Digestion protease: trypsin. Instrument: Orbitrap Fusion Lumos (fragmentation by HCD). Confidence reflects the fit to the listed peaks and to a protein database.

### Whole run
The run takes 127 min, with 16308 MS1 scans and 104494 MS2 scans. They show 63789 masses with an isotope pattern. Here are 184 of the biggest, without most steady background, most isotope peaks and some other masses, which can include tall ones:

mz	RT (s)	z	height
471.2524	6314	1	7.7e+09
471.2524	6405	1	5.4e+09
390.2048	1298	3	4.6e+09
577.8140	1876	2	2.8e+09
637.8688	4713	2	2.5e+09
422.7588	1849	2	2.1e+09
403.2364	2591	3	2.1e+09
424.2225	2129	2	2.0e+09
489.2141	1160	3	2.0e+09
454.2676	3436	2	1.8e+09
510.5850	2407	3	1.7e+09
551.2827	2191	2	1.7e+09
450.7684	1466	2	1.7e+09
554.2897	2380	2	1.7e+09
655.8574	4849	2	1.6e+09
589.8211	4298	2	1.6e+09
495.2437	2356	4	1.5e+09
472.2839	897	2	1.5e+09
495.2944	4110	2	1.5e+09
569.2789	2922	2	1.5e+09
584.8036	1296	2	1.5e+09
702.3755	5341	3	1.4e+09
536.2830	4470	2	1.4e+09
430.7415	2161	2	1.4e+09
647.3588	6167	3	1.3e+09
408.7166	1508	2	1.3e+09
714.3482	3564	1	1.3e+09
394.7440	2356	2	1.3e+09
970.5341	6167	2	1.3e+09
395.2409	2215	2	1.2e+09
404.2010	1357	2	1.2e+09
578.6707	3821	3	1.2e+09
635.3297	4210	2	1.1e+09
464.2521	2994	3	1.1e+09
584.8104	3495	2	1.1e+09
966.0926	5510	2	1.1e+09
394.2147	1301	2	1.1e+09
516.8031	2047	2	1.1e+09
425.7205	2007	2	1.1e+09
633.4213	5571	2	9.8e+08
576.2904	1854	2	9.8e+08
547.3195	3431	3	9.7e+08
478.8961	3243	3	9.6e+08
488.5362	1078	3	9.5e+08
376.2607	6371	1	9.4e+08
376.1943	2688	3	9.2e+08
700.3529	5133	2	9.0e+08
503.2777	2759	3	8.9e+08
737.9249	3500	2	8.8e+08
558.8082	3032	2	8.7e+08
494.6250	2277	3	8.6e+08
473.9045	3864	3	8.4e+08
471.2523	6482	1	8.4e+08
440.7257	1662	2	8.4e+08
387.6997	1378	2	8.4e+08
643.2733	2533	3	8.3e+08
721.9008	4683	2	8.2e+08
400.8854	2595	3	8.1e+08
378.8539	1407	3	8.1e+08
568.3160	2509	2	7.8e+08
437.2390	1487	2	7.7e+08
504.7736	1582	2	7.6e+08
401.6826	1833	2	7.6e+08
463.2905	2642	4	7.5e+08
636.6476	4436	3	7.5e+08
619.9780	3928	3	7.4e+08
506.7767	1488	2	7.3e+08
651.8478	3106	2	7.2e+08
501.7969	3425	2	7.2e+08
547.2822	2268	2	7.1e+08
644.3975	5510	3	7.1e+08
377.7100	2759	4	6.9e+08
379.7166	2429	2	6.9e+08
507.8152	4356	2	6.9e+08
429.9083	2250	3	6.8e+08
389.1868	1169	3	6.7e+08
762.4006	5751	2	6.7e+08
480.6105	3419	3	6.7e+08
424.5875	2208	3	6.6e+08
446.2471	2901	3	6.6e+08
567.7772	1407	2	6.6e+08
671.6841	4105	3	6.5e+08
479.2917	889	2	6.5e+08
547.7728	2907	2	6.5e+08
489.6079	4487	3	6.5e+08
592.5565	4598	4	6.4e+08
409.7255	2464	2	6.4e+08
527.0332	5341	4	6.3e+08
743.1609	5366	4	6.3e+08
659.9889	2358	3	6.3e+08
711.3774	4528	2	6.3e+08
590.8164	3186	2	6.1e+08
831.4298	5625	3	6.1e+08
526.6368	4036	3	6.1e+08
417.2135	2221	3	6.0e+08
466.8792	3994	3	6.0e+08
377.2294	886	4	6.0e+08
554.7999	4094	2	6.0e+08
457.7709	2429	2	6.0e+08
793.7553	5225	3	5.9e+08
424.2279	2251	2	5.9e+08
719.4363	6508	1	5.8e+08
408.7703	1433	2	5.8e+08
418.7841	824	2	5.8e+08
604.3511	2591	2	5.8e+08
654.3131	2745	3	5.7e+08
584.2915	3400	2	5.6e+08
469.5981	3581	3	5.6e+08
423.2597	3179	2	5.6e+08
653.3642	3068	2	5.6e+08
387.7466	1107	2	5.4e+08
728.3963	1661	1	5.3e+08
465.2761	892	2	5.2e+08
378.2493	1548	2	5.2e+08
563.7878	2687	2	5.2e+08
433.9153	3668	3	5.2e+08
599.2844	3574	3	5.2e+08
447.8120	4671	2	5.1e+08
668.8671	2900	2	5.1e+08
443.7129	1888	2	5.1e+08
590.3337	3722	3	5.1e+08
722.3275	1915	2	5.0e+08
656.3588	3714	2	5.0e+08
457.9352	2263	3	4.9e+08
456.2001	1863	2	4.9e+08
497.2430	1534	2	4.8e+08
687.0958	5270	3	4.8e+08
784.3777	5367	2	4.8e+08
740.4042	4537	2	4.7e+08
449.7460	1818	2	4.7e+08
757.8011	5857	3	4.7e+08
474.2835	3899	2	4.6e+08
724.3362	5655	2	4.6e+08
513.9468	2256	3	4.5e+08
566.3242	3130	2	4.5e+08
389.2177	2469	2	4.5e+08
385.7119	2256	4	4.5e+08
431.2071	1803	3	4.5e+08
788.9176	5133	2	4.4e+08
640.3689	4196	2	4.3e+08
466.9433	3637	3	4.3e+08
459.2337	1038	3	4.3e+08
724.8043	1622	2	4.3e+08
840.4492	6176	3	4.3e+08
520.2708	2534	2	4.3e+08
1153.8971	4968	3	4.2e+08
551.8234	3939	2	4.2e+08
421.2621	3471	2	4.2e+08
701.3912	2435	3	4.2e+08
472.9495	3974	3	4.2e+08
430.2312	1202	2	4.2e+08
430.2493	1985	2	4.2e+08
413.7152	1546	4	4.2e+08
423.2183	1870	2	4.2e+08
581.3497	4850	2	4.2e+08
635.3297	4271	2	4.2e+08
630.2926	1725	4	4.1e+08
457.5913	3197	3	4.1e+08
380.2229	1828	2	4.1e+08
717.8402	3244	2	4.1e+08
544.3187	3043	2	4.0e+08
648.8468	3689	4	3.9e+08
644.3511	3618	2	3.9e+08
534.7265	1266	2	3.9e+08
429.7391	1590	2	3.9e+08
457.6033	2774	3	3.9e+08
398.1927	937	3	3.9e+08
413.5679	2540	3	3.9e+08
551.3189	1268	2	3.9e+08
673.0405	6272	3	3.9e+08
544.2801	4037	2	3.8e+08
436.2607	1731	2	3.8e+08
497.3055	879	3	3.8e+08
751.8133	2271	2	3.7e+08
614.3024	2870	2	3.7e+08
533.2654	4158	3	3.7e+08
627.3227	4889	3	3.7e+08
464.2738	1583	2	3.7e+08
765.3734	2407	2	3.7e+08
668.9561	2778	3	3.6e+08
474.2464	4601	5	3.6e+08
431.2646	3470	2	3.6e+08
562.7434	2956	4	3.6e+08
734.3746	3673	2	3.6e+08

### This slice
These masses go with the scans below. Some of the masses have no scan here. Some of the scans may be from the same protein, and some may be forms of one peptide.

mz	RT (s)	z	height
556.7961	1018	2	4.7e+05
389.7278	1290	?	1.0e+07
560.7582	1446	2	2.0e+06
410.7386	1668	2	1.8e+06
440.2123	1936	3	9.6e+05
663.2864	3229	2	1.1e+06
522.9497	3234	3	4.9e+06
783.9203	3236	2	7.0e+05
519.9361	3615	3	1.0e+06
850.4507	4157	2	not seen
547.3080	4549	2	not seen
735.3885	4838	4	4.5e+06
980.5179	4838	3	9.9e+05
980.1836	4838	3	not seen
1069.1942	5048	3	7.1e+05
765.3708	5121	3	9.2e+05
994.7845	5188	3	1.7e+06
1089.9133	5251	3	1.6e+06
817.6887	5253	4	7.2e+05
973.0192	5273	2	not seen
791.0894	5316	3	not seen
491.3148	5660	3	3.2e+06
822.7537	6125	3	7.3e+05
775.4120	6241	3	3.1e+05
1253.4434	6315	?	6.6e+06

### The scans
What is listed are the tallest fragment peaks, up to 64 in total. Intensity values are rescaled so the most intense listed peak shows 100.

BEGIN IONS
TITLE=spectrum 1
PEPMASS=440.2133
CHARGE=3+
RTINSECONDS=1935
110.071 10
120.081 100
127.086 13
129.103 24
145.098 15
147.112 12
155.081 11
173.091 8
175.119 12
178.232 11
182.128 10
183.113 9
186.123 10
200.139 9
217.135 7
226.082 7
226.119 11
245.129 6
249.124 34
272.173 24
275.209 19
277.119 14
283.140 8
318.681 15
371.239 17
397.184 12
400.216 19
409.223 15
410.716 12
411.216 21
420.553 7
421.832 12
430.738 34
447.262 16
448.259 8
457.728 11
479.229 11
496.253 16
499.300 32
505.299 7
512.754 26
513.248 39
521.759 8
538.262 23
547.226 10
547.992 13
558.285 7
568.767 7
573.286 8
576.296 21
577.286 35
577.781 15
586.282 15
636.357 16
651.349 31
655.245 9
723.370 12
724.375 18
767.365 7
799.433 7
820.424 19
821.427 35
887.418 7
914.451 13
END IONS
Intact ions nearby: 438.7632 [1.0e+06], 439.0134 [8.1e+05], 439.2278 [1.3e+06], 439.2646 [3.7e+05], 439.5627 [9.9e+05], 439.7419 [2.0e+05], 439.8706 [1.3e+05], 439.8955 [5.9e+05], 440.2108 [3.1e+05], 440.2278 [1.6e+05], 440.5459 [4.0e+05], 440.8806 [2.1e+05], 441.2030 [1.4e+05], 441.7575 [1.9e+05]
Leading candidate: FEQDYHQVPR (firm, 99%)
Matched peaks: 120.081 [imm. F] | 513.248 [y8-NH3(2+)] | 249.124 [a2] | 499.300 [y4] | 512.754 [y8-H2O(2+)] | 272.173 [y2] | 400.216 [y6(2+)] | 371.239 [y3] | 636.357 [y5] | 586.282 [y9(2+)] | 318.681 [y5(2+)] | 277.119 [b2] | 914.451 [y7] | 175.119 [y1] | 457.728 [y7(2+)] | 186.123 [y3(2+)] | 110.071 [imm. H] | 521.759 [y8(2+)] | 799.433 [y6]

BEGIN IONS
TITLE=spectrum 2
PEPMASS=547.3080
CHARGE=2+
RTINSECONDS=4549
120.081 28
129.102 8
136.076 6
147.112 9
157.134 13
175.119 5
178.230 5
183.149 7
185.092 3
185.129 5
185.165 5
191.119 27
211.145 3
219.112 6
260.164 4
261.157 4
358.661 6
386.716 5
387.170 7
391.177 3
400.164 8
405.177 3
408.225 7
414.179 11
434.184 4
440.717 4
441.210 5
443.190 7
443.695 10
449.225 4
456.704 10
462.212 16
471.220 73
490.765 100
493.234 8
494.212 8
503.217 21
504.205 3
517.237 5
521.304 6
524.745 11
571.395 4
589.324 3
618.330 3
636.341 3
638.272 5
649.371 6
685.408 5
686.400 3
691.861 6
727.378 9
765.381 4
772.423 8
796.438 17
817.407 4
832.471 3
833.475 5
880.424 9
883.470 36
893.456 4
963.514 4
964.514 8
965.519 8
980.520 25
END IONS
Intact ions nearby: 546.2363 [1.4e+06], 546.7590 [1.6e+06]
Leading candidate: IPSFQINFK (firm, 99%)
Matched peaks: 490.765 [y8(2+)] | 883.470 [y7] | 120.081 [imm. F] | 980.520 [y8] | 796.438 [y6] | 147.112 [y1] | 129.102 [y1-H2O] | 183.149 [a2] | 408.225 [y3] | 649.371 [y5] | 521.304 [y4] | 261.157 [y4(2+)] | 686.400 [b6] | 211.145 [b2]

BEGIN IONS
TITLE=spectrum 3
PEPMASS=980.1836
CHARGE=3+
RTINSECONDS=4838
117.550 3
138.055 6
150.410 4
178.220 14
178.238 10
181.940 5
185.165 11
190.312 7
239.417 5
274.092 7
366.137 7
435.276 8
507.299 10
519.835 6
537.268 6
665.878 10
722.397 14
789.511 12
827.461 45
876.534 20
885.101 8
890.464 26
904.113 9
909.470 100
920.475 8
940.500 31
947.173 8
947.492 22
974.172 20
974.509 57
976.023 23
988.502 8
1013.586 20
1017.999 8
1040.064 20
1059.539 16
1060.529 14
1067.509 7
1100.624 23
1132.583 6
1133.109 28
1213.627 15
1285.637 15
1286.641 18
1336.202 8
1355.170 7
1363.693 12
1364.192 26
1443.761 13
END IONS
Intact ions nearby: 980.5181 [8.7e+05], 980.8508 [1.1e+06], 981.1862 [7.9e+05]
Leading candidate: VLGPFC[Carbamidomethyl]GEKAPEPINTQSHSIQILFR (firm, 99%)
Matched peaks: 909.470 [y24(3+)] | 974.509 [precursor-NH3(3+)] | 827.461 [y14(2+)] | 940.500 [y16(2+)] | 1133.109 [y20(2+)] | 1364.192 [y24(2+)+i] | 1100.624 [y9] | 976.023 [y17(2+)] | 974.172 [precursor-H2O(3+)] | 876.534 [y7] | 1013.586 [y8] | 1040.064 [y18(2+)] | 1286.641 [y22(2+)] | 1059.539 [b10] | 1285.637 [b12] | 722.397 [y12(2+)] | 1443.761 [y12] | 1363.693 [y24(2+)] | 789.511 [y6] | 185.165 [a2] | 507.299 [y8(2+)] | 435.276 [y3] | 988.502 [b9] | 1355.170 [y24-NH3(2+)]

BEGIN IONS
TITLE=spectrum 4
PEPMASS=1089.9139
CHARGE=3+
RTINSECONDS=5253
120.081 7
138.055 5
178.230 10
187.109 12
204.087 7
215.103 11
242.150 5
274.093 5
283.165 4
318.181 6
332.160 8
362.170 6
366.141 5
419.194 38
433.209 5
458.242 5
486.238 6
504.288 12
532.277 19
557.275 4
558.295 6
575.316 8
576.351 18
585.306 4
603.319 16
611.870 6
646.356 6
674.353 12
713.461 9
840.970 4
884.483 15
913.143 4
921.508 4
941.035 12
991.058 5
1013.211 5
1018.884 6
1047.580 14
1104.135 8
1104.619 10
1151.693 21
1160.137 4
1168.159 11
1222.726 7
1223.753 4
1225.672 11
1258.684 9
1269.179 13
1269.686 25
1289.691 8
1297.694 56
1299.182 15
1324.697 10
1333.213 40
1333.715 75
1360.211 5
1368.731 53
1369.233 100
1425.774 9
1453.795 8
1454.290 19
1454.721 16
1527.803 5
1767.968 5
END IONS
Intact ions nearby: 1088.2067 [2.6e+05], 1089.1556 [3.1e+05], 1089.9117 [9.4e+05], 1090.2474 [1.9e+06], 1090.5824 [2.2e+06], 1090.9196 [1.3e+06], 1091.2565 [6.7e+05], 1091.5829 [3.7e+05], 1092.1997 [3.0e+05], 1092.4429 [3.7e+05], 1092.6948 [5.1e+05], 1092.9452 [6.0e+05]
Leading candidate: DVFGLAAGSDQLNVISC[Carbamidomethyl]QGLAPQGRPGISLVK (firm, 99%)
Matched peaks: 1369.233 [y27(2+)+i] | 1333.715 [y26(2+)+i] | 1297.694 [y25(2+)] | 1368.731 [y27(2+)] | 1333.213 [y26(2+)] | 419.194 [b4] | 1269.686 [y24(2+)+i] | 1151.693 [y11] | 532.277 [b5] | 1454.290 [y29(2+)+i] | 576.351 [y11(2+)] | 603.319 [b6] | 884.483 [y17(2+)] | 1047.580 [y20(2+)] | 1269.179 [y24(2+)] | 674.353 [b7] | 187.109 [a2] | 941.035 [y18(2+)] | 1225.672 [y23(2+)] | 215.103 [b2] | 1168.159 [y22(2+)] | 1324.697 [y26-NH3(2+)] | 713.461 [y7] | 1104.135 [y21(2+)] | 1453.795 [y29(2+)] | 575.316 [a6] | 120.081 [imm. F] | 1222.726 [y12] | 362.170 [b3] | 318.181 [int(FGL)] | 611.870 [y12(2+)] | 646.356 [a7] | 1360.211 [y27-NH3(2+)] | 1767.968 [y17] | 242.150 [int(QL)] | 585.306 [b6-H2O] | 840.970 [y16(2+)]

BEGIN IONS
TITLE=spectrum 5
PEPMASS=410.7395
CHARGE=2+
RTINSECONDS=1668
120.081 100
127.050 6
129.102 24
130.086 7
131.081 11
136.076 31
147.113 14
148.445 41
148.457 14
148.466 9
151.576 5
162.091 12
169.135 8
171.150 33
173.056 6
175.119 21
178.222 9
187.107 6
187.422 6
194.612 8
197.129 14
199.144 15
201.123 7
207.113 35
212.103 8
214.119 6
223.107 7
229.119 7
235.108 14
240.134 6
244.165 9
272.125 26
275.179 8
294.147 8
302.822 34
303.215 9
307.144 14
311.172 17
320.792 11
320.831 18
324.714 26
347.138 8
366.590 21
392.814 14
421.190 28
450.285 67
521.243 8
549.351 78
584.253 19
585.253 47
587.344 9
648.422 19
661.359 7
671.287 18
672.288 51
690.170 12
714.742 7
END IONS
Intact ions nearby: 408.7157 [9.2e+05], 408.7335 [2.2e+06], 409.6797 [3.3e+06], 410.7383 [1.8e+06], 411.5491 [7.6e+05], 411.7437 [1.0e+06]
Leading candidate: GDVVFKR (firm, 99%)
Matched peaks: 120.081 [imm. F] | 549.351 [y4] | 450.285 [y3] | 272.125 [b3] | 324.714 [y5(2+)] | 175.119 [y1] | 648.422 [y5] | 303.215 [y2] | 275.179 [y4(2+)] | 173.056 [b2]

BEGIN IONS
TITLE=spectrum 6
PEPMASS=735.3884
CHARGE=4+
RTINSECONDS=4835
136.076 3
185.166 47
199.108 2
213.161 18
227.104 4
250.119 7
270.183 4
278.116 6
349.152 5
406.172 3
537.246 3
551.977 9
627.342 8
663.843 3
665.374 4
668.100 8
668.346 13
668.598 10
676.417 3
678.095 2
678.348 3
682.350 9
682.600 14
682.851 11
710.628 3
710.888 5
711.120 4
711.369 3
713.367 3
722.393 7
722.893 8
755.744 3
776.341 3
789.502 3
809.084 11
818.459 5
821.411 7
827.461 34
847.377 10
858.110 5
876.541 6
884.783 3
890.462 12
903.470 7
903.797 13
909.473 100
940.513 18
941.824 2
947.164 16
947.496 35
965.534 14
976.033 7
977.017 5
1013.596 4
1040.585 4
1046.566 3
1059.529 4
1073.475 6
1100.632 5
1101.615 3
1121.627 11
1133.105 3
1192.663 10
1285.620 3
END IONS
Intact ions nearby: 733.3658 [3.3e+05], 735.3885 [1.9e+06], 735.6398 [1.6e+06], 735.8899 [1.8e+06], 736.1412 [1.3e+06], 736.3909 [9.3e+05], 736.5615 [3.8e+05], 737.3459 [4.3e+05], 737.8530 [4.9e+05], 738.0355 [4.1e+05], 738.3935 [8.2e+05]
Same neutral mass as scan 3, at another charge and at about the same time. Recurring here: that scan's y8, y9, y12(2+), y14(2+), y16(2+), y17(2+), y20(2+) and y24(3+).
Leading candidate: VLGPFC[Carbamidomethyl]GEKAPEPINTQSHSIQILFR (firm, 99%)
Matched peaks: 909.473 [y24(3+)] | 185.166 [a2] | 947.496 [y25(3+)+i] | 827.461 [y14(2+)] | 940.513 [y16(2+)] | 213.161 [b2] | 947.164 [y25(3+)] | 682.600 [y24(4+)+i] | 668.346 [y23(4+)+i] | 890.462 [y23(3+)] | 809.084 [y21(3+)] | 682.851 [b13-H2O(2+)] | 668.598 [y23(4+)+2i] | 682.350 [y24(4+)] | 551.977 [y14(3+)] | 668.100 [y23(4+)] | 722.893 [y12(2+)+i] | 627.342 [y16(3+)] | 722.393 [y12(2+)] | 976.033 [y17(2+)] | 876.541 [y7] | 818.459 [y14-H2O(2+)] | 1100.632 [y9] | 858.110 [y22(3+)] | 1059.529 [b10] | 227.104 [int(PE)] | 270.183 [b3] | 665.374 [y11(2+)] | 1013.596 [y8] | 789.502 [y6] | 755.744 [y20(3+)] | 676.417 [y5] | 1133.105 [y20(2+)] | 1285.620 [b12] | 710.628 [y25(4+)] | 199.108 [int(PE-CO)]

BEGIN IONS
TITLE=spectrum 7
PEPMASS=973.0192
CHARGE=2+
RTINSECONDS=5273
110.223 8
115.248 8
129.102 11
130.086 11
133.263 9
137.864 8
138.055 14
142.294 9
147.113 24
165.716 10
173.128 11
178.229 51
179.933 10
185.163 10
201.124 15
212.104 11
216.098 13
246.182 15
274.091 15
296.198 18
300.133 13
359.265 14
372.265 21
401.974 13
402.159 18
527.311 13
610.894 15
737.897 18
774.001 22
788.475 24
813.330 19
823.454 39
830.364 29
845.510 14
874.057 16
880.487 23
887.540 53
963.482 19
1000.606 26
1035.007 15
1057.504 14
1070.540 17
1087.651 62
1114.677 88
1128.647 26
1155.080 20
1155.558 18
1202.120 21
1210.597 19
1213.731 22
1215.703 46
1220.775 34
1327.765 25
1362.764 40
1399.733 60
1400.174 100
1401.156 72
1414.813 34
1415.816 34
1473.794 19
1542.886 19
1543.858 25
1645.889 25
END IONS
Leading candidate: DASQQSNVNLVNAMLLVK isolated at M+1 (good, 90%)
Matched peaks: 1114.677 [y10] | 887.540 [y8] | 1415.816 [y13+i] | 1414.813 [y13] | 830.364 [b8] | 1000.606 [y9] | 1327.765 [y12] | 788.475 [y7] | 147.113 [y1] | 1213.731 [y11] | 1542.886 [y14] | 813.330 [b8-NH3] | 402.159 [b4] | 246.182 [y2] | 1057.504 [b10] | 359.265 [y3] | 130.086 [y1-NH3] | 129.102 [y1-H2O]

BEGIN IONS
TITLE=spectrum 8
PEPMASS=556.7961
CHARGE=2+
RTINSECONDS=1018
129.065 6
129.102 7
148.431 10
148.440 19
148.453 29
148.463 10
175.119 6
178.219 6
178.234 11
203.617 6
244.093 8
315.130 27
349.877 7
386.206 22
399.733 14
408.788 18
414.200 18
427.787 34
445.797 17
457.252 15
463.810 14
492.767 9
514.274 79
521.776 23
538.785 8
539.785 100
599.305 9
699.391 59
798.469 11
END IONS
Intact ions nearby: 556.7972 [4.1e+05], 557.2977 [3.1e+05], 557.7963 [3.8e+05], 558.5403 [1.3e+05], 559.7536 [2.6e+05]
Leading candidate: AGADVGKPGANR (firm, 99%)
Matched peaks: 514.274 [y5] | 699.391 [y7] | 315.130 [b4] | 386.206 [a5] | 414.200 [b5] | 457.252 [y9(2+)] | 399.733 [y8(2+)] | 798.469 [y8] | 599.305 [b7] | 492.767 [y10(2+)] | 244.093 [int(GAD)] | 129.065 [b2] | 175.119 [y1]

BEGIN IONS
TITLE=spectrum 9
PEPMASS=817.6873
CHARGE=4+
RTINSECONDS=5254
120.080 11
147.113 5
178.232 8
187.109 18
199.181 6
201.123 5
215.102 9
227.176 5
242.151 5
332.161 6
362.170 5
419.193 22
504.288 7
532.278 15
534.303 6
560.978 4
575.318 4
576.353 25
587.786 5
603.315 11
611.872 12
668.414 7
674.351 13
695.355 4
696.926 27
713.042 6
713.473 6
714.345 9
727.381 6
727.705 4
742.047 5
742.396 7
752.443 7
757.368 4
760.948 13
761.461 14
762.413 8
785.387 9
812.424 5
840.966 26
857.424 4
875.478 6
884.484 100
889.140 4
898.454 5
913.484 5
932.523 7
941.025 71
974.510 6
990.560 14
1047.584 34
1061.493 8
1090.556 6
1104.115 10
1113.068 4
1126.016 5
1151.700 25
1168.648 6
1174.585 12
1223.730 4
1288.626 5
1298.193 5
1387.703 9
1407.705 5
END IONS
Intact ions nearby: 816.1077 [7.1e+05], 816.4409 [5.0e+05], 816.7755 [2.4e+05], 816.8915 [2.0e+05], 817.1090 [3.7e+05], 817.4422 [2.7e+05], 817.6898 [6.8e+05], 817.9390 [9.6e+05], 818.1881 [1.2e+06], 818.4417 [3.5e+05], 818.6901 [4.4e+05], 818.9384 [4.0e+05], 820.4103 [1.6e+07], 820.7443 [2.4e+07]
The same neutral mass as scan 4, at another charge and at about the same time. Shared peaks include scan 4's y11, y11(2+), y12(2+), y16(2+), y17(2+), y18(2+), y20(2+) and y21(2+).
Leading candidate: DVFGLAAGSDQLNVISC[Carbamidomethyl]QGLAPQGRPGISLVK (firm, 99%)
Matched peaks: 884.484 [y17(2+)] | 941.025 [y18(2+)] | 1047.584 [y20(2+)] | 696.926 [y14(2+)] | 840.966 [y16(2+)] | 576.353 [y11(2+)] | 1151.700 [y11] | 419.193 [b4] | 187.109 [a2] | 532.278 [b5] | 990.560 [y19(2+)] | 674.351 [b7] | 760.948 [y15(2+)] | 1174.585 [b12] | 611.872 [y12(2+)] | 120.080 [imm. F] | 603.315 [b6] | 1104.115 [y21(2+)] | 215.102 [b2] | 1387.703 [b14] | 1061.493 [b11] | 668.414 [y13(2+)] | 752.443 [y15-NH3(2+)] | 932.523 [y18-NH3(2+)] | 875.478 [y17-H2O(2+)] | 1288.626 [b13] | 201.123 [int(IS)] | 147.113 [y1] | 362.170 [b3] | 242.151 [int(QL)] | 575.318 [a6] | 560.978 [y16(3+)] | 889.140 [y26(3+)]

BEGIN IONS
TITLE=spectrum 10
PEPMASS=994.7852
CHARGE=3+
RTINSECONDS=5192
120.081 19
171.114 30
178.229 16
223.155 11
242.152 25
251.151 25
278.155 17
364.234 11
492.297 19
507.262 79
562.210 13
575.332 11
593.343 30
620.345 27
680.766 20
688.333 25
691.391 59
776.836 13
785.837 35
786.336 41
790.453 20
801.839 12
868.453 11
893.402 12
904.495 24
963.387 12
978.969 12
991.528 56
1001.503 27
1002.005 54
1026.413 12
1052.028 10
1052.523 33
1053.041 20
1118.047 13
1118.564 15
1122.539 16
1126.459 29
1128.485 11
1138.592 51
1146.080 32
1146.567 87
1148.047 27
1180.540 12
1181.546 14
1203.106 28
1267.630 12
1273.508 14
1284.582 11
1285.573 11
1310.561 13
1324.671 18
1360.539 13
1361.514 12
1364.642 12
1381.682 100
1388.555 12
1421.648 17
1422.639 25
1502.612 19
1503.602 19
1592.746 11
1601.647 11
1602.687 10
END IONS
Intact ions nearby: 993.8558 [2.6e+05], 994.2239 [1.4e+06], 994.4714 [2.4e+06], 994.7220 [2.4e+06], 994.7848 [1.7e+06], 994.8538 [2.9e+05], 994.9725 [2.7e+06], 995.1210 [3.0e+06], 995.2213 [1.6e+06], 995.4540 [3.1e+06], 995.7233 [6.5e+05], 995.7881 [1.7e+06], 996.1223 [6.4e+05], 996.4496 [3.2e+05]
Leading candidate: VAAPEGYDC[Carbamidomethyl]YFDNVGGEFSNVAITQMK (firm, 99%)
Matched peaks: 1381.682 [y13] | 507.262 [y4] | 691.391 [y6] | 991.528 [y9] | 1138.592 [y10] | 171.114 [b2] | 1126.459 [b10] | 620.345 [y5] | 242.152 [b3] | 688.333 [b7] | 904.495 [y8] | 790.453 [y7] | 1503.602 [b13+i] | 120.081 [imm. F] | 1502.612 [b13] | 1324.671 [y12] | 278.155 [y2] | 1273.508 [b11] | 1364.642 [y13-NH3] | 963.387 [b9] | 1388.555 [b12] | 1267.630 [y11] | 1601.647 [b14]
Probably mixed in: HLIQTPSGC[Carbamidomethyl]GEQNM[Oxidation]IGMTPTVIAVHYLDSTDQWEK [z=4] - 251.151 [b2] | 364.234 [b3] | 492.297 [b4] | 593.343 [b5] | 893.402 [y7] | 1180.540 [b11] | 1284.582 [y10] | 1421.648 [y11]

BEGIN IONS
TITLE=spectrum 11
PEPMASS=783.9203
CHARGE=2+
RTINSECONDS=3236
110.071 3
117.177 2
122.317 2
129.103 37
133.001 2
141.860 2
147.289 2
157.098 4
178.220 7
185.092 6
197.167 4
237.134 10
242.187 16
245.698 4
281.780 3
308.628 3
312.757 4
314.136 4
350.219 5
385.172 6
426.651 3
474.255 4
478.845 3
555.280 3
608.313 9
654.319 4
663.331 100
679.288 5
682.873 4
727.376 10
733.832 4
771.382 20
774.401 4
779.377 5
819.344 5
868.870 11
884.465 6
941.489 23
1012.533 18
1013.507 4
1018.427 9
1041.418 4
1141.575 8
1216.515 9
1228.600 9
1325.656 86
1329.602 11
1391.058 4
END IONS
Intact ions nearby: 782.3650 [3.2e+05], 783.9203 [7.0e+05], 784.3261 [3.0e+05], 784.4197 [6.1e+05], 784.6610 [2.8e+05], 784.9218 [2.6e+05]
Leading candidate: LKPSEAGLYSFQAR (firm, 99%)
Matched peaks: 663.331 [y12(2+)] | 1325.656 [y12] | 941.489 [y8] | 771.382 [y6] | 1012.533 [y9] | 242.187 [b2] | 727.376 [y13(2+)] | 1228.600 [y11] | 608.313 [y5] | 1141.575 [y10] | 385.172 [int(PSEA)] | 884.465 [y7] | 185.092 [int(PS)] | 654.319 [y12-H2O(2+)] | 314.136 [int(PSE)] | 157.098 [int(PS-CO)] | 555.280 [int(PSEAGL)]

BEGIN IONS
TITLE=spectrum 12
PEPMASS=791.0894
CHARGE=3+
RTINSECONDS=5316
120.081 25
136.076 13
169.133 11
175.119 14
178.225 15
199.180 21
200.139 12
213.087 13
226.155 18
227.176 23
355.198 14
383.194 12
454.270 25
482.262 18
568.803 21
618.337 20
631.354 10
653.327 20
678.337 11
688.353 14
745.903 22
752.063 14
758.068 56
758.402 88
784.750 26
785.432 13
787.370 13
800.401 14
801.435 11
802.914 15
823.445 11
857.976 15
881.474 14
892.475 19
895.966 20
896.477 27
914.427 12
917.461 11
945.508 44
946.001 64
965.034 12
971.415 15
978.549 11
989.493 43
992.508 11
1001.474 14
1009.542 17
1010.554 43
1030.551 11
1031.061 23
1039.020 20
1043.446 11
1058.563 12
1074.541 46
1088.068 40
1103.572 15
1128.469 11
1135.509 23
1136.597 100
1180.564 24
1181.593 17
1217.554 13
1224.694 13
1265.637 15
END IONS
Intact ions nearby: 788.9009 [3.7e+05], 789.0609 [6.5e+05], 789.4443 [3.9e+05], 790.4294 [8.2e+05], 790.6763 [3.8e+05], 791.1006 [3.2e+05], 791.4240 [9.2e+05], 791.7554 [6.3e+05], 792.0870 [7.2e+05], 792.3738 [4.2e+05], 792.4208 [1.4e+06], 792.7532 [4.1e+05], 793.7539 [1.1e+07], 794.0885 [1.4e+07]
Leading candidate: VPDGIVSVNPKEPFTISVWMR (firm, 99%)
Matched peaks: 1136.597 [y9] | 758.402 [y20(3+)+i] | 758.068 [y20(3+)] | 945.508 [y16(2+)] | 1088.068 [y19(2+)] | 454.270 [a5] | 120.081 [imm. F] | 1031.061 [y18(2+)+i] | 745.903 [y12(2+)] | 568.803 [y9(2+)] | 895.966 [y15(2+)] | 618.337 [b12(2+)] | 892.475 [y7] | 482.262 [b5] | 1265.637 [y10] | 802.914 [y13(2+)] | 175.119 [y1] | 355.198 [int(PKE)] | 688.353 [y11-H2O(2+)] | 881.474 [b9] | 383.194 [int(PDGI)] | 169.133 [a2] | 678.337 [y5] | 1030.551 [y18(2+)]

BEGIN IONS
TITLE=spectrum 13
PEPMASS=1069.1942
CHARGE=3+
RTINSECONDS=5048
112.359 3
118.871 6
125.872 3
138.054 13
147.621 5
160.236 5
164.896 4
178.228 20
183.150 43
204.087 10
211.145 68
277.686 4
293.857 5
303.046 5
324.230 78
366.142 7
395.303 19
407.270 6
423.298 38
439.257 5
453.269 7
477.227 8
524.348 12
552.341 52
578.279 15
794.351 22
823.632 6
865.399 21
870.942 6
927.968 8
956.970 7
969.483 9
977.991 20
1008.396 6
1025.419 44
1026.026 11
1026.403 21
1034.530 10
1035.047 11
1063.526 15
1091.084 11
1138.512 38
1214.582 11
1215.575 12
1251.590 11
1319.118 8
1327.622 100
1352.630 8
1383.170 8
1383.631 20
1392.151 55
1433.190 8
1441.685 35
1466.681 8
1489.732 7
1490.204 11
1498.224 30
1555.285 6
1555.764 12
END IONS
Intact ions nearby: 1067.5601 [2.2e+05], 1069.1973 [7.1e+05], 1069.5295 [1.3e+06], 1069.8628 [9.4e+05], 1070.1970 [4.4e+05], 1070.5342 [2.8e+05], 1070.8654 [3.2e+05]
Leading candidate: PLLVEPEGIEREETFNTLLC[Carbamidomethyl]ASETGGSEK (firm, 99%)
Matched peaks: 1327.622 [y24(2+)] | 324.230 [b3] | 211.145 [b2] | 1392.151 [y25(2+)] | 552.341 [b5] | 1025.419 [y10] | 183.150 [a2] | 1138.512 [y11] | 423.298 [b4] | 1441.685 [y26(2+)] | 1498.224 [y27(2+)] | 794.351 [y8] | 865.399 [y9] | 977.991 [b17(2+)] | 1383.631 [y25-NH3(2+)] | 395.303 [a4] | 1063.526 [precursor-NH3(3+)] | 578.279 [y6] | 524.348 [a5] | 1251.590 [y12] | 1026.026 [b18-NH3(2+)] | 1091.084 [b19(2+)] | 1214.582 [y22(2+)] | 1034.530 [b18(2+)] | 969.483 [b17-NH3(2+)] | 477.227 [y5] | 1319.118 [y24-NH3(2+)] | 1352.630 [y13] | 1466.681 [y14] | 1008.396 [y10-NH3] | 439.257 [int(LVEP)]

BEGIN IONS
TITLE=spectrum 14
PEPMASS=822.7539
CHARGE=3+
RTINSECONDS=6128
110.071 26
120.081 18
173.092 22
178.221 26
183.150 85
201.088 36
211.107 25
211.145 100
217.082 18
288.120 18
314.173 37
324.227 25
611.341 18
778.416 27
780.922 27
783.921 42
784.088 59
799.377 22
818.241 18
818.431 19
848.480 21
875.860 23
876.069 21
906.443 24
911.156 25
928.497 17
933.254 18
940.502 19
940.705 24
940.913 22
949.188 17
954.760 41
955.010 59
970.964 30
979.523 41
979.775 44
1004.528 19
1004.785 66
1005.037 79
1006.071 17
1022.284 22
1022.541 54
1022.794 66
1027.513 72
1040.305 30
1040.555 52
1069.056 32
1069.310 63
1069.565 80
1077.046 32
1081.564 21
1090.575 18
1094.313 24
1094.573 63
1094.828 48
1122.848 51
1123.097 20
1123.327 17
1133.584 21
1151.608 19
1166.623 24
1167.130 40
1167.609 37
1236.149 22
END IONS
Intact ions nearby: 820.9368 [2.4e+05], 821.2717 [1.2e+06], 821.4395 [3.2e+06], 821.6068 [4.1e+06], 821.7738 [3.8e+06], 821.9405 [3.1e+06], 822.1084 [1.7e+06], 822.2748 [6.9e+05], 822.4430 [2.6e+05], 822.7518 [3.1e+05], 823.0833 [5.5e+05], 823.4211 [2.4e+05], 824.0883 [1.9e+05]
Leading candidate: AELVLETLAEMDGLEDFLSKDK (good, 90%)
Matched peaks: 1069.565 [b10] | 1027.513 [y18(2+)] | 1094.573 [y9] | 314.173 [b3] | 201.088 [b2] | 1077.046 [y19(2+)] | 970.964 [y17(2+)] | 906.443 [y16(2+)] | 799.377 [y14(2+)] | 173.092 [a2] | 1133.584 [y20(2+)] | 1151.608 [y10] | 120.081 [imm. F]

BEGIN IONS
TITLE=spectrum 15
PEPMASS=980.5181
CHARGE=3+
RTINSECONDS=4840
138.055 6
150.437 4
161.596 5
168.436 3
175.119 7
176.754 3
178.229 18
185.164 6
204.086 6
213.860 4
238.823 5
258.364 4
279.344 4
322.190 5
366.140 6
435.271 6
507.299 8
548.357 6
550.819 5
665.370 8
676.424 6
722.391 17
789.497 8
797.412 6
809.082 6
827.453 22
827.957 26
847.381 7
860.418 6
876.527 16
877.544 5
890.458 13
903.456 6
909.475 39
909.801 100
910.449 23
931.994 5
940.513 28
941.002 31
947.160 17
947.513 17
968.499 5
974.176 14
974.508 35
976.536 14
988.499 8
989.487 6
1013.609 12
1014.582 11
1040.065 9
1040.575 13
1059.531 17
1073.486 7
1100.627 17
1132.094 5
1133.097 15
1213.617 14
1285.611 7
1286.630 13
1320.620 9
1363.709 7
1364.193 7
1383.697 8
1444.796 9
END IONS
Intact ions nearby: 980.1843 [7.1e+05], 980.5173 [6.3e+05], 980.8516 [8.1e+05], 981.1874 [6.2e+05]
Leading candidate: VLGPFC[Carbamidomethyl]GEKAPEPINTQSHSIQILFR isolated at M+1 (firm, 98%)
Matched peaks: 974.508 [precursor-NH3(3+)] | 940.513 [y16(2+)] | 827.957 [y14(2+)+i] | 827.453 [y14(2+)] | 1059.531 [b10] | 1100.627 [y9] | 947.160 [y25(3+)] | 722.391 [y12(2+)] | 876.527 [y7] | 1133.097 [y20(2+)] | 974.176 [precursor-H2O(3+)] | 1040.575 [y18(2+)+i] | 890.458 [y23(3+)] | 1286.630 [y22(2+)] | 1013.609 [y8] | 1040.065 [y18(2+)] | 507.299 [y8(2+)] | 988.499 [b9] | 665.370 [y11(2+)] | 789.497 [y6] | 1285.611 [b12] | 1363.709 [y24(2+)] | 175.119 [y1] | 548.357 [y4] | 676.424 [y5] | 185.164 [a2] | 435.271 [y3] | 322.190 [y2] | 550.819 [y9(2+)] | 931.994 [y16-NH3(2+)] | 161.596 [y2(2+)]

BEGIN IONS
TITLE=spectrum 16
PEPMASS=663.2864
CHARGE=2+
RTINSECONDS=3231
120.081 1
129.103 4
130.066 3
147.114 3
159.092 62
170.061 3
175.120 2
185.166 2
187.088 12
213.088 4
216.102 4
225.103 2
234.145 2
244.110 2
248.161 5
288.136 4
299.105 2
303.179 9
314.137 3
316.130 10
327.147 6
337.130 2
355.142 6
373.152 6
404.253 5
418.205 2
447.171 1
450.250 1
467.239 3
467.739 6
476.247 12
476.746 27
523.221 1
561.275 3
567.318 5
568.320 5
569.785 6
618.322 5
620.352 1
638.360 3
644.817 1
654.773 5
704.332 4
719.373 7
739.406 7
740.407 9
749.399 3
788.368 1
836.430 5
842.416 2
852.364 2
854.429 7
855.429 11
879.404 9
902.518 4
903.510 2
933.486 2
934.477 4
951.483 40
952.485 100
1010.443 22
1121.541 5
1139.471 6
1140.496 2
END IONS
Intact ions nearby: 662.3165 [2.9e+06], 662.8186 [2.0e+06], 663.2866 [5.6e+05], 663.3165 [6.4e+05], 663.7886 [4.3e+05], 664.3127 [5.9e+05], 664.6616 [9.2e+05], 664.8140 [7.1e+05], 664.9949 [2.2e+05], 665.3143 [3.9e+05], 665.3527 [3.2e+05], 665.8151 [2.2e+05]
Leading candidate: WEMC[Carbamidomethyl]TSIDQR (firm, 99%)
Matched peaks: 159.092 [imm. W] | 1010.443 [y8] | 316.130 [b2] | 303.179 [y2] | 879.404 [y7] | 719.373 [y6] | 654.773 [precursor-NH3(2+)] | 618.322 [y5] | 288.136 [a2] | 418.205 [y3] | 175.120 [y1] | 447.171 [b3]
Probably mixed in: EGWPDTAYGVTK [z=2] - 147.114 [y1] | 248.161 [y2] | 373.152 [b3] | 404.253 [y4] | 567.318 [y5] | 739.406 [y7] | 854.429 [y8] | 951.483 [y9]

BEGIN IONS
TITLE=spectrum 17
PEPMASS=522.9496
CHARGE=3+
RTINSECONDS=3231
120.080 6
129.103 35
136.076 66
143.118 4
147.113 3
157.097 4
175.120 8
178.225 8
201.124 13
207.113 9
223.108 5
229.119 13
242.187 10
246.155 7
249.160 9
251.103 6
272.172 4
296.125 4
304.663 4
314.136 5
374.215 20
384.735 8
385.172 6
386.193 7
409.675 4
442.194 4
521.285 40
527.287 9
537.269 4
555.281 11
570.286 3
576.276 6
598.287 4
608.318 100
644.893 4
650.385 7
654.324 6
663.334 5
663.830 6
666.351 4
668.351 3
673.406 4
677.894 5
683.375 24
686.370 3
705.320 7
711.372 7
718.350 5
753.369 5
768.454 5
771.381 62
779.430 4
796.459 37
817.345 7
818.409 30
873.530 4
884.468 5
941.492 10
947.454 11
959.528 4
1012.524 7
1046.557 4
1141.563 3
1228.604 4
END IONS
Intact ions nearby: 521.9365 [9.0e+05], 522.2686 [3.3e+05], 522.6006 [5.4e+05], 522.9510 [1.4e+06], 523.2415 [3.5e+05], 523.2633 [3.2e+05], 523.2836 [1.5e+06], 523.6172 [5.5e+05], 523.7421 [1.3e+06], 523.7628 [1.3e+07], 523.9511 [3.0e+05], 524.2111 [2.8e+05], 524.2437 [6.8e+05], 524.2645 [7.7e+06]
Same neutral mass as scan 11, in a different charge state and at about the same time. Recurring here: scan 11's y5, y6, y7, y8, y9, y10, y11 and y12(2+).
Leading candidate: LKPSEAGLYSFQAR (firm, 98%)
Matched peaks: 608.318 [y5] | 136.076 [imm. Y] | 771.381 [y6] | 521.285 [y4] | 796.459 [b8] | 683.375 [b7] | 374.215 [y3] | 555.281 [int(PSEAGL)] | 242.187 [b2] | 941.492 [y8] | 175.120 [y1] | 386.193 [y6(2+)] | 246.155 [y2] | 1012.524 [y9] | 385.172 [int(PSEA)] | 120.080 [imm. F] | 654.324 [y12-H2O(2+)] | 663.830 [y12(2+)+i] | 251.103 [int(YS)] | 663.334 [y12(2+)] | 223.108 [int(YS-CO)] | 753.369 [y6-H2O] | 314.136 [int(PSE)] | 884.468 [y7] | 959.528 [b9] | 296.125 [int(PSE-H2O)] | 779.430 [b8-NH3] | 442.194 [int(PSEAG)] | 666.351 [b7-NH3] | 1046.557 [b10] | 304.663 [y5(2+)] | 1228.604 [y11] | 1141.563 [y10]
Probably mixed in: VELEDWAGK [z=2] - 147.113 [y1] | 229.119 [b2] | 576.276 [y5] | 705.320 [y6] | 818.409 [y7] | 947.454 [y8]

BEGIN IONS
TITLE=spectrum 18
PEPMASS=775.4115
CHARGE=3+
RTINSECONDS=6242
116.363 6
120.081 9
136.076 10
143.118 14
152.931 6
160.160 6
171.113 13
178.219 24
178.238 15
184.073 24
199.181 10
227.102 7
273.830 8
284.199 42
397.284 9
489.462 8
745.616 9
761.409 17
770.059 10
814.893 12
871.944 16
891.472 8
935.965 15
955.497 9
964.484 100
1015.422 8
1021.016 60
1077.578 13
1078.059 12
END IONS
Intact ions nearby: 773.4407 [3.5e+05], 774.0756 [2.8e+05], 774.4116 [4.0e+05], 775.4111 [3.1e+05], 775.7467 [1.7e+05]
Leading candidate: GLLIGEIMSAVLSQEGIDSLTR plus a sodium ion in place of a proton (+21.982 Da), site not determined (tentative, 40%)
Matched peaks: 964.484 [y18(2+)] | 1021.016 [y19(2+)] | 284.199 [b3] | 761.409 [y7] | 935.965 [y17(2+)] | 143.118 [a2] | 1077.578 [y20(2+)] | 171.113 [b2] | 814.893 [y15(2+)] | 397.284 [b4]

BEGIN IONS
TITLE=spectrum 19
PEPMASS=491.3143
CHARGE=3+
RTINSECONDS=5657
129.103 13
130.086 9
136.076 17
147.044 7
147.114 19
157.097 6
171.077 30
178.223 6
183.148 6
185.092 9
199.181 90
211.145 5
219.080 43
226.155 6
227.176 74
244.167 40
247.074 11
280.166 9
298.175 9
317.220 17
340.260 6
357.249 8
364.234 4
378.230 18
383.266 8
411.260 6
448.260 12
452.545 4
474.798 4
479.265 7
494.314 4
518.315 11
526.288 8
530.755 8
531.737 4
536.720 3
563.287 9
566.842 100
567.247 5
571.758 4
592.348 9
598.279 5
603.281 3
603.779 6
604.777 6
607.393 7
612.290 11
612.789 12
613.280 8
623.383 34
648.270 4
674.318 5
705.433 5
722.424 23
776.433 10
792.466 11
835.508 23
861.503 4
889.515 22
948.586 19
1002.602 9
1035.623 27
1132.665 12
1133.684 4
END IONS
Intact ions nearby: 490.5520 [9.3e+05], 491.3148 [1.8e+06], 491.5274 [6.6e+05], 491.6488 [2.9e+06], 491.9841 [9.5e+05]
Leading candidate: LLLPSLLDLHLPK (firm, 99%)
Matched peaks: 566.842 [y10(2+)] | 199.181 [a2] | 227.176 [b2] | 244.167 [y2] | 623.383 [y11(2+)] | 1035.623 [y9] | 722.424 [y6] | 835.508 [y7] | 948.586 [y8] | 147.114 [y1] | 378.230 [y10(3+)] | 129.103 [y1-H2O] | 1132.665 [y10] | 518.315 [y9(2+)] | 130.086 [y1-NH3] | 185.092 [int(PS)] | 280.166 [int(LPS-H2O)] | 298.175 [int(LPS)] | 357.249 [y3] | 526.288 [int(PSLLD)] | 607.393 [y5] | 479.265 [int(LDLH)] | 183.148 [int(LP-CO)] | 157.097 [int(PS-CO)] | 411.260 [int(LLPS)] | 340.260 [b3] | 226.155 [y2-H2O] | 211.145 [int(LP)] | 474.798 [y8(2+)] | 494.314 [y4] | 364.234 [int(LHL)]

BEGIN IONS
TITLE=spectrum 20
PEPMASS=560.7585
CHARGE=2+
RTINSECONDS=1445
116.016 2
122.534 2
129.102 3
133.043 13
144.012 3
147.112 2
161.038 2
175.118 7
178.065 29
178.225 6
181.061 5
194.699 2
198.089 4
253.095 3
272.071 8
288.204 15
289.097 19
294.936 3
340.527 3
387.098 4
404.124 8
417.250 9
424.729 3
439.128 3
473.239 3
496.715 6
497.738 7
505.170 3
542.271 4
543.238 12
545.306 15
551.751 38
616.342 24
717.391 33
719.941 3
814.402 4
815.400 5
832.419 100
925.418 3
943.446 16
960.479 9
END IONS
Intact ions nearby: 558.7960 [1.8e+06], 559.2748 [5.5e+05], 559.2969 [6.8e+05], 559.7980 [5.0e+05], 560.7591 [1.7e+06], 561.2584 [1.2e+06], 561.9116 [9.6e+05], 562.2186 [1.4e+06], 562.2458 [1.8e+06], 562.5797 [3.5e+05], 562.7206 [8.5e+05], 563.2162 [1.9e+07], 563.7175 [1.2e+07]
Leading candidate: C[Carbamidomethyl]QDTAQELR (firm, 99%)
Matched peaks: 832.419 [y7] | 551.751 [precursor-H2O(2+)] | 717.391 [y6] | 616.342 [y5] | 289.097 [b2] | 943.446 [y8-NH3] | 288.204 [y2] | 545.306 [y4] | 133.043 [a1] | 960.479 [y8] | 417.250 [y3] | 404.124 [b3] | 272.071 [b2-NH3] | 175.118 [y1] | 815.400 [y7-NH3] | 814.402 [y7-H2O] | 387.098 [b3-NH3] | 505.170 [b4]

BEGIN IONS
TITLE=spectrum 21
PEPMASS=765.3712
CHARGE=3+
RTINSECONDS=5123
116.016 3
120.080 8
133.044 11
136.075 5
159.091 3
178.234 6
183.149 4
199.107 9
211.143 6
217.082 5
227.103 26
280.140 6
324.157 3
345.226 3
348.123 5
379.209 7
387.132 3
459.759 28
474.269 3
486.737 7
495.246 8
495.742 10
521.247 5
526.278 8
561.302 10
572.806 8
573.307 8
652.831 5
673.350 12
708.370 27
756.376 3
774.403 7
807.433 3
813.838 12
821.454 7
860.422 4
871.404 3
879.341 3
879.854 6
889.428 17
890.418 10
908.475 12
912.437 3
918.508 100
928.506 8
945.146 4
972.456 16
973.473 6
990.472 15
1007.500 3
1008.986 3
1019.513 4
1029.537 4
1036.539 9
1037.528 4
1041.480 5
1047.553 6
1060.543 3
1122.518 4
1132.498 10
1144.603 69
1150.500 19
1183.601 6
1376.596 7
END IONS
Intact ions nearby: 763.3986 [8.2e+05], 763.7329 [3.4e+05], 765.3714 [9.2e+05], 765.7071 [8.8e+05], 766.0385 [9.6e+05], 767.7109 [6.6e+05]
Leading candidate: AAHVFFTDTC[Carbamidomethyl]PEPLFSELGR (firm, 99%)
Matched peaks: 918.508 [y8] | 1144.603 [y10] | 459.759 [y8(2+)] | 708.370 [y6] | 227.103 [int(PE)] | 1150.500 [b10] | 889.428 [b8] | 972.456 [b9-H2O] | 990.472 [b9] | 673.350 [b6] | 133.044 [imm. C(cam)] | 561.302 [y5] | 495.742 [b9(2+)] | 1132.498 [b10-H2O] | 199.107 [int(PE-CO)] | 573.307 [y10(2+)+i] | 526.278 [b5] | 120.080 [imm. F] | 572.806 [y10(2+)] | 379.209 [b4] | 486.737 [b9-H2O(2+)] | 821.454 [y7] | 1376.596 [b12] | 774.403 [b7] | 280.140 [b3] | 1047.553 [y9] | 211.143 [int(PL)] | 217.082 [int(TD)] | 183.149 [int(PL-CO)] | 1029.537 [y9-H2O] | 345.226 [y3] | 756.376 [b7-H2O] | 871.404 [b8-H2O] | 387.132 [int(C[Carbamidomethyl]PE)] | 324.157 [int(PEP)] | 474.269 [y4]

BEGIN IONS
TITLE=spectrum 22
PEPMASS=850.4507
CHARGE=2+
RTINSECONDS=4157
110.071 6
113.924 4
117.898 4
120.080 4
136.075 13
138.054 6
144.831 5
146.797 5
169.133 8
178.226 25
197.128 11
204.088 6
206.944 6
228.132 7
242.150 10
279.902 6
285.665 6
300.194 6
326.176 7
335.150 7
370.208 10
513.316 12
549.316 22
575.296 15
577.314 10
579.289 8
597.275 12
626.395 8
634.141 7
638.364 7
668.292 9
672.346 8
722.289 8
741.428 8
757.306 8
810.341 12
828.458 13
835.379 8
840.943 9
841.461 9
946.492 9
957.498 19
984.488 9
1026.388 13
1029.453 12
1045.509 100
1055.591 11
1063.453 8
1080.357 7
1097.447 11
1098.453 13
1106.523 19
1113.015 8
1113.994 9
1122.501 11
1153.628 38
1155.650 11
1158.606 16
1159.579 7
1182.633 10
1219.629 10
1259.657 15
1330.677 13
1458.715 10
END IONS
Leading candidate: LQQATLPILSNADC[Carbamidomethyl]R (firm, 99%)
Matched peaks: 1045.509 [y9] | 1330.677 [y12] | 242.150 [b2] | 370.208 [b3] | 722.289 [y6] | 835.379 [y7] | 335.150 [y2]

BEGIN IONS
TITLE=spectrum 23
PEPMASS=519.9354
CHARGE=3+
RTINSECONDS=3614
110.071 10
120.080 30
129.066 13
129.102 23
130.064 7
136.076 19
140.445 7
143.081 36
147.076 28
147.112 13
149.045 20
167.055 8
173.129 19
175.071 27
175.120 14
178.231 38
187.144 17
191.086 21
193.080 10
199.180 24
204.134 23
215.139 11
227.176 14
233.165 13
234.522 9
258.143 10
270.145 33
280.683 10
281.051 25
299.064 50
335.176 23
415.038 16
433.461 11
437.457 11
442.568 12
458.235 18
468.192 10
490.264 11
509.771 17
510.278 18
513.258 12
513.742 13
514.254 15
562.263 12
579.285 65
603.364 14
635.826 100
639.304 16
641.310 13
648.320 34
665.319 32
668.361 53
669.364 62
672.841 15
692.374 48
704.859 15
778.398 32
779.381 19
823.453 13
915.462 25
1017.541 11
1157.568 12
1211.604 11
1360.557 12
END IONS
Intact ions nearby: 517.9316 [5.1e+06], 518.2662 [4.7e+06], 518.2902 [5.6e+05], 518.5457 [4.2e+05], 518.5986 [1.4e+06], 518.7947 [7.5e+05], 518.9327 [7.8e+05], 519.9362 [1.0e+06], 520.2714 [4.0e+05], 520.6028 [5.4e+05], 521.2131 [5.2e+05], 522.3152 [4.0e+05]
Leading candidate: SSLLNQHIC[Carbamidomethyl]AVMGK (firm, 99%)
Matched peaks: 635.826 [y11(2+)] | 579.285 [y10(2+)] | 692.374 [y12(2+)] | 270.145 [b3-H2O] | 778.398 [y7] | 665.319 [y6] | 147.076 [a2] | 175.071 [b2] | 915.462 [y8] | 204.134 [y2] | 129.102 [y1-H2O] | 335.176 [y3] | 458.235 [y8(2+)] | 514.254 [precursor-NH3(3+)] | 513.742 [y9-NH3(2+)] | 147.112 [y1] | 1157.568 [y10] | 110.071 [imm. H]

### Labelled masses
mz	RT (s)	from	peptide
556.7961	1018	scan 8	AGADVGKPGANR
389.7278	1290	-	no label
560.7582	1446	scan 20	C[Carbamidomethyl]QDTAQELR
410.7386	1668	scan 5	GDVVFKR
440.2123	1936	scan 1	FEQDYHQVPR
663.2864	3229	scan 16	WEMC[Carbamidomethyl]TSIDQR
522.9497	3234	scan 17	LKPSEAGLYSFQAR
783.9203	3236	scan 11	LKPSEAGLYSFQAR
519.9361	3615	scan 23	SSLLNQHIC[Carbamidomethyl]AVMGK
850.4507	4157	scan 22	LQQATLPILSNADC[Carbamidomethyl]R
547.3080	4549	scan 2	IPSFQINFK
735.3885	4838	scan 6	VLGPFC[Carbamidomethyl]GEKAPEPINTQSHSIQILFR
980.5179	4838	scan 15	VLGPFC[Carbamidomethyl]GEKAPEPINTQSHSIQILFR isolated at M+1
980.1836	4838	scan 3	VLGPFC[Carbamidomethyl]GEKAPEPINTQSHSIQILFR
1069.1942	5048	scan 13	PLLVEPEGIEREETFNTLLC[Carbamidomethyl]ASETGGSEK
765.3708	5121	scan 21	AAHVFFTDTC[Carbamidomethyl]PEPLFSELGR
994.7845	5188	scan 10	VAAPEGYDC[Carbamidomethyl]YFDNVGGEFSNVAITQMK
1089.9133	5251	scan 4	DVFGLAAGSDQLNVISC[Carbamidomethyl]QGLAPQGRPGISLVK
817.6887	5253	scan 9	DVFGLAAGSDQLNVISC[Carbamidomethyl]QGLAPQGRPGISLVK
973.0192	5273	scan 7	DASQQSNVNLVNAMLLVK isolated at M+1
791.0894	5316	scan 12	VPDGIVSVNPKEPFTISVWMR
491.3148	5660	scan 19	LLLPSLLDLHLPK
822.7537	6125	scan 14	AELVLETLAEMDGLEDFLSKDK
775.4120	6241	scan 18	GLLIGEIMSAVLSQEGIDSLTR plus a sodium ion in place of a proton (+21.982 Da), site not determined (only a guess)
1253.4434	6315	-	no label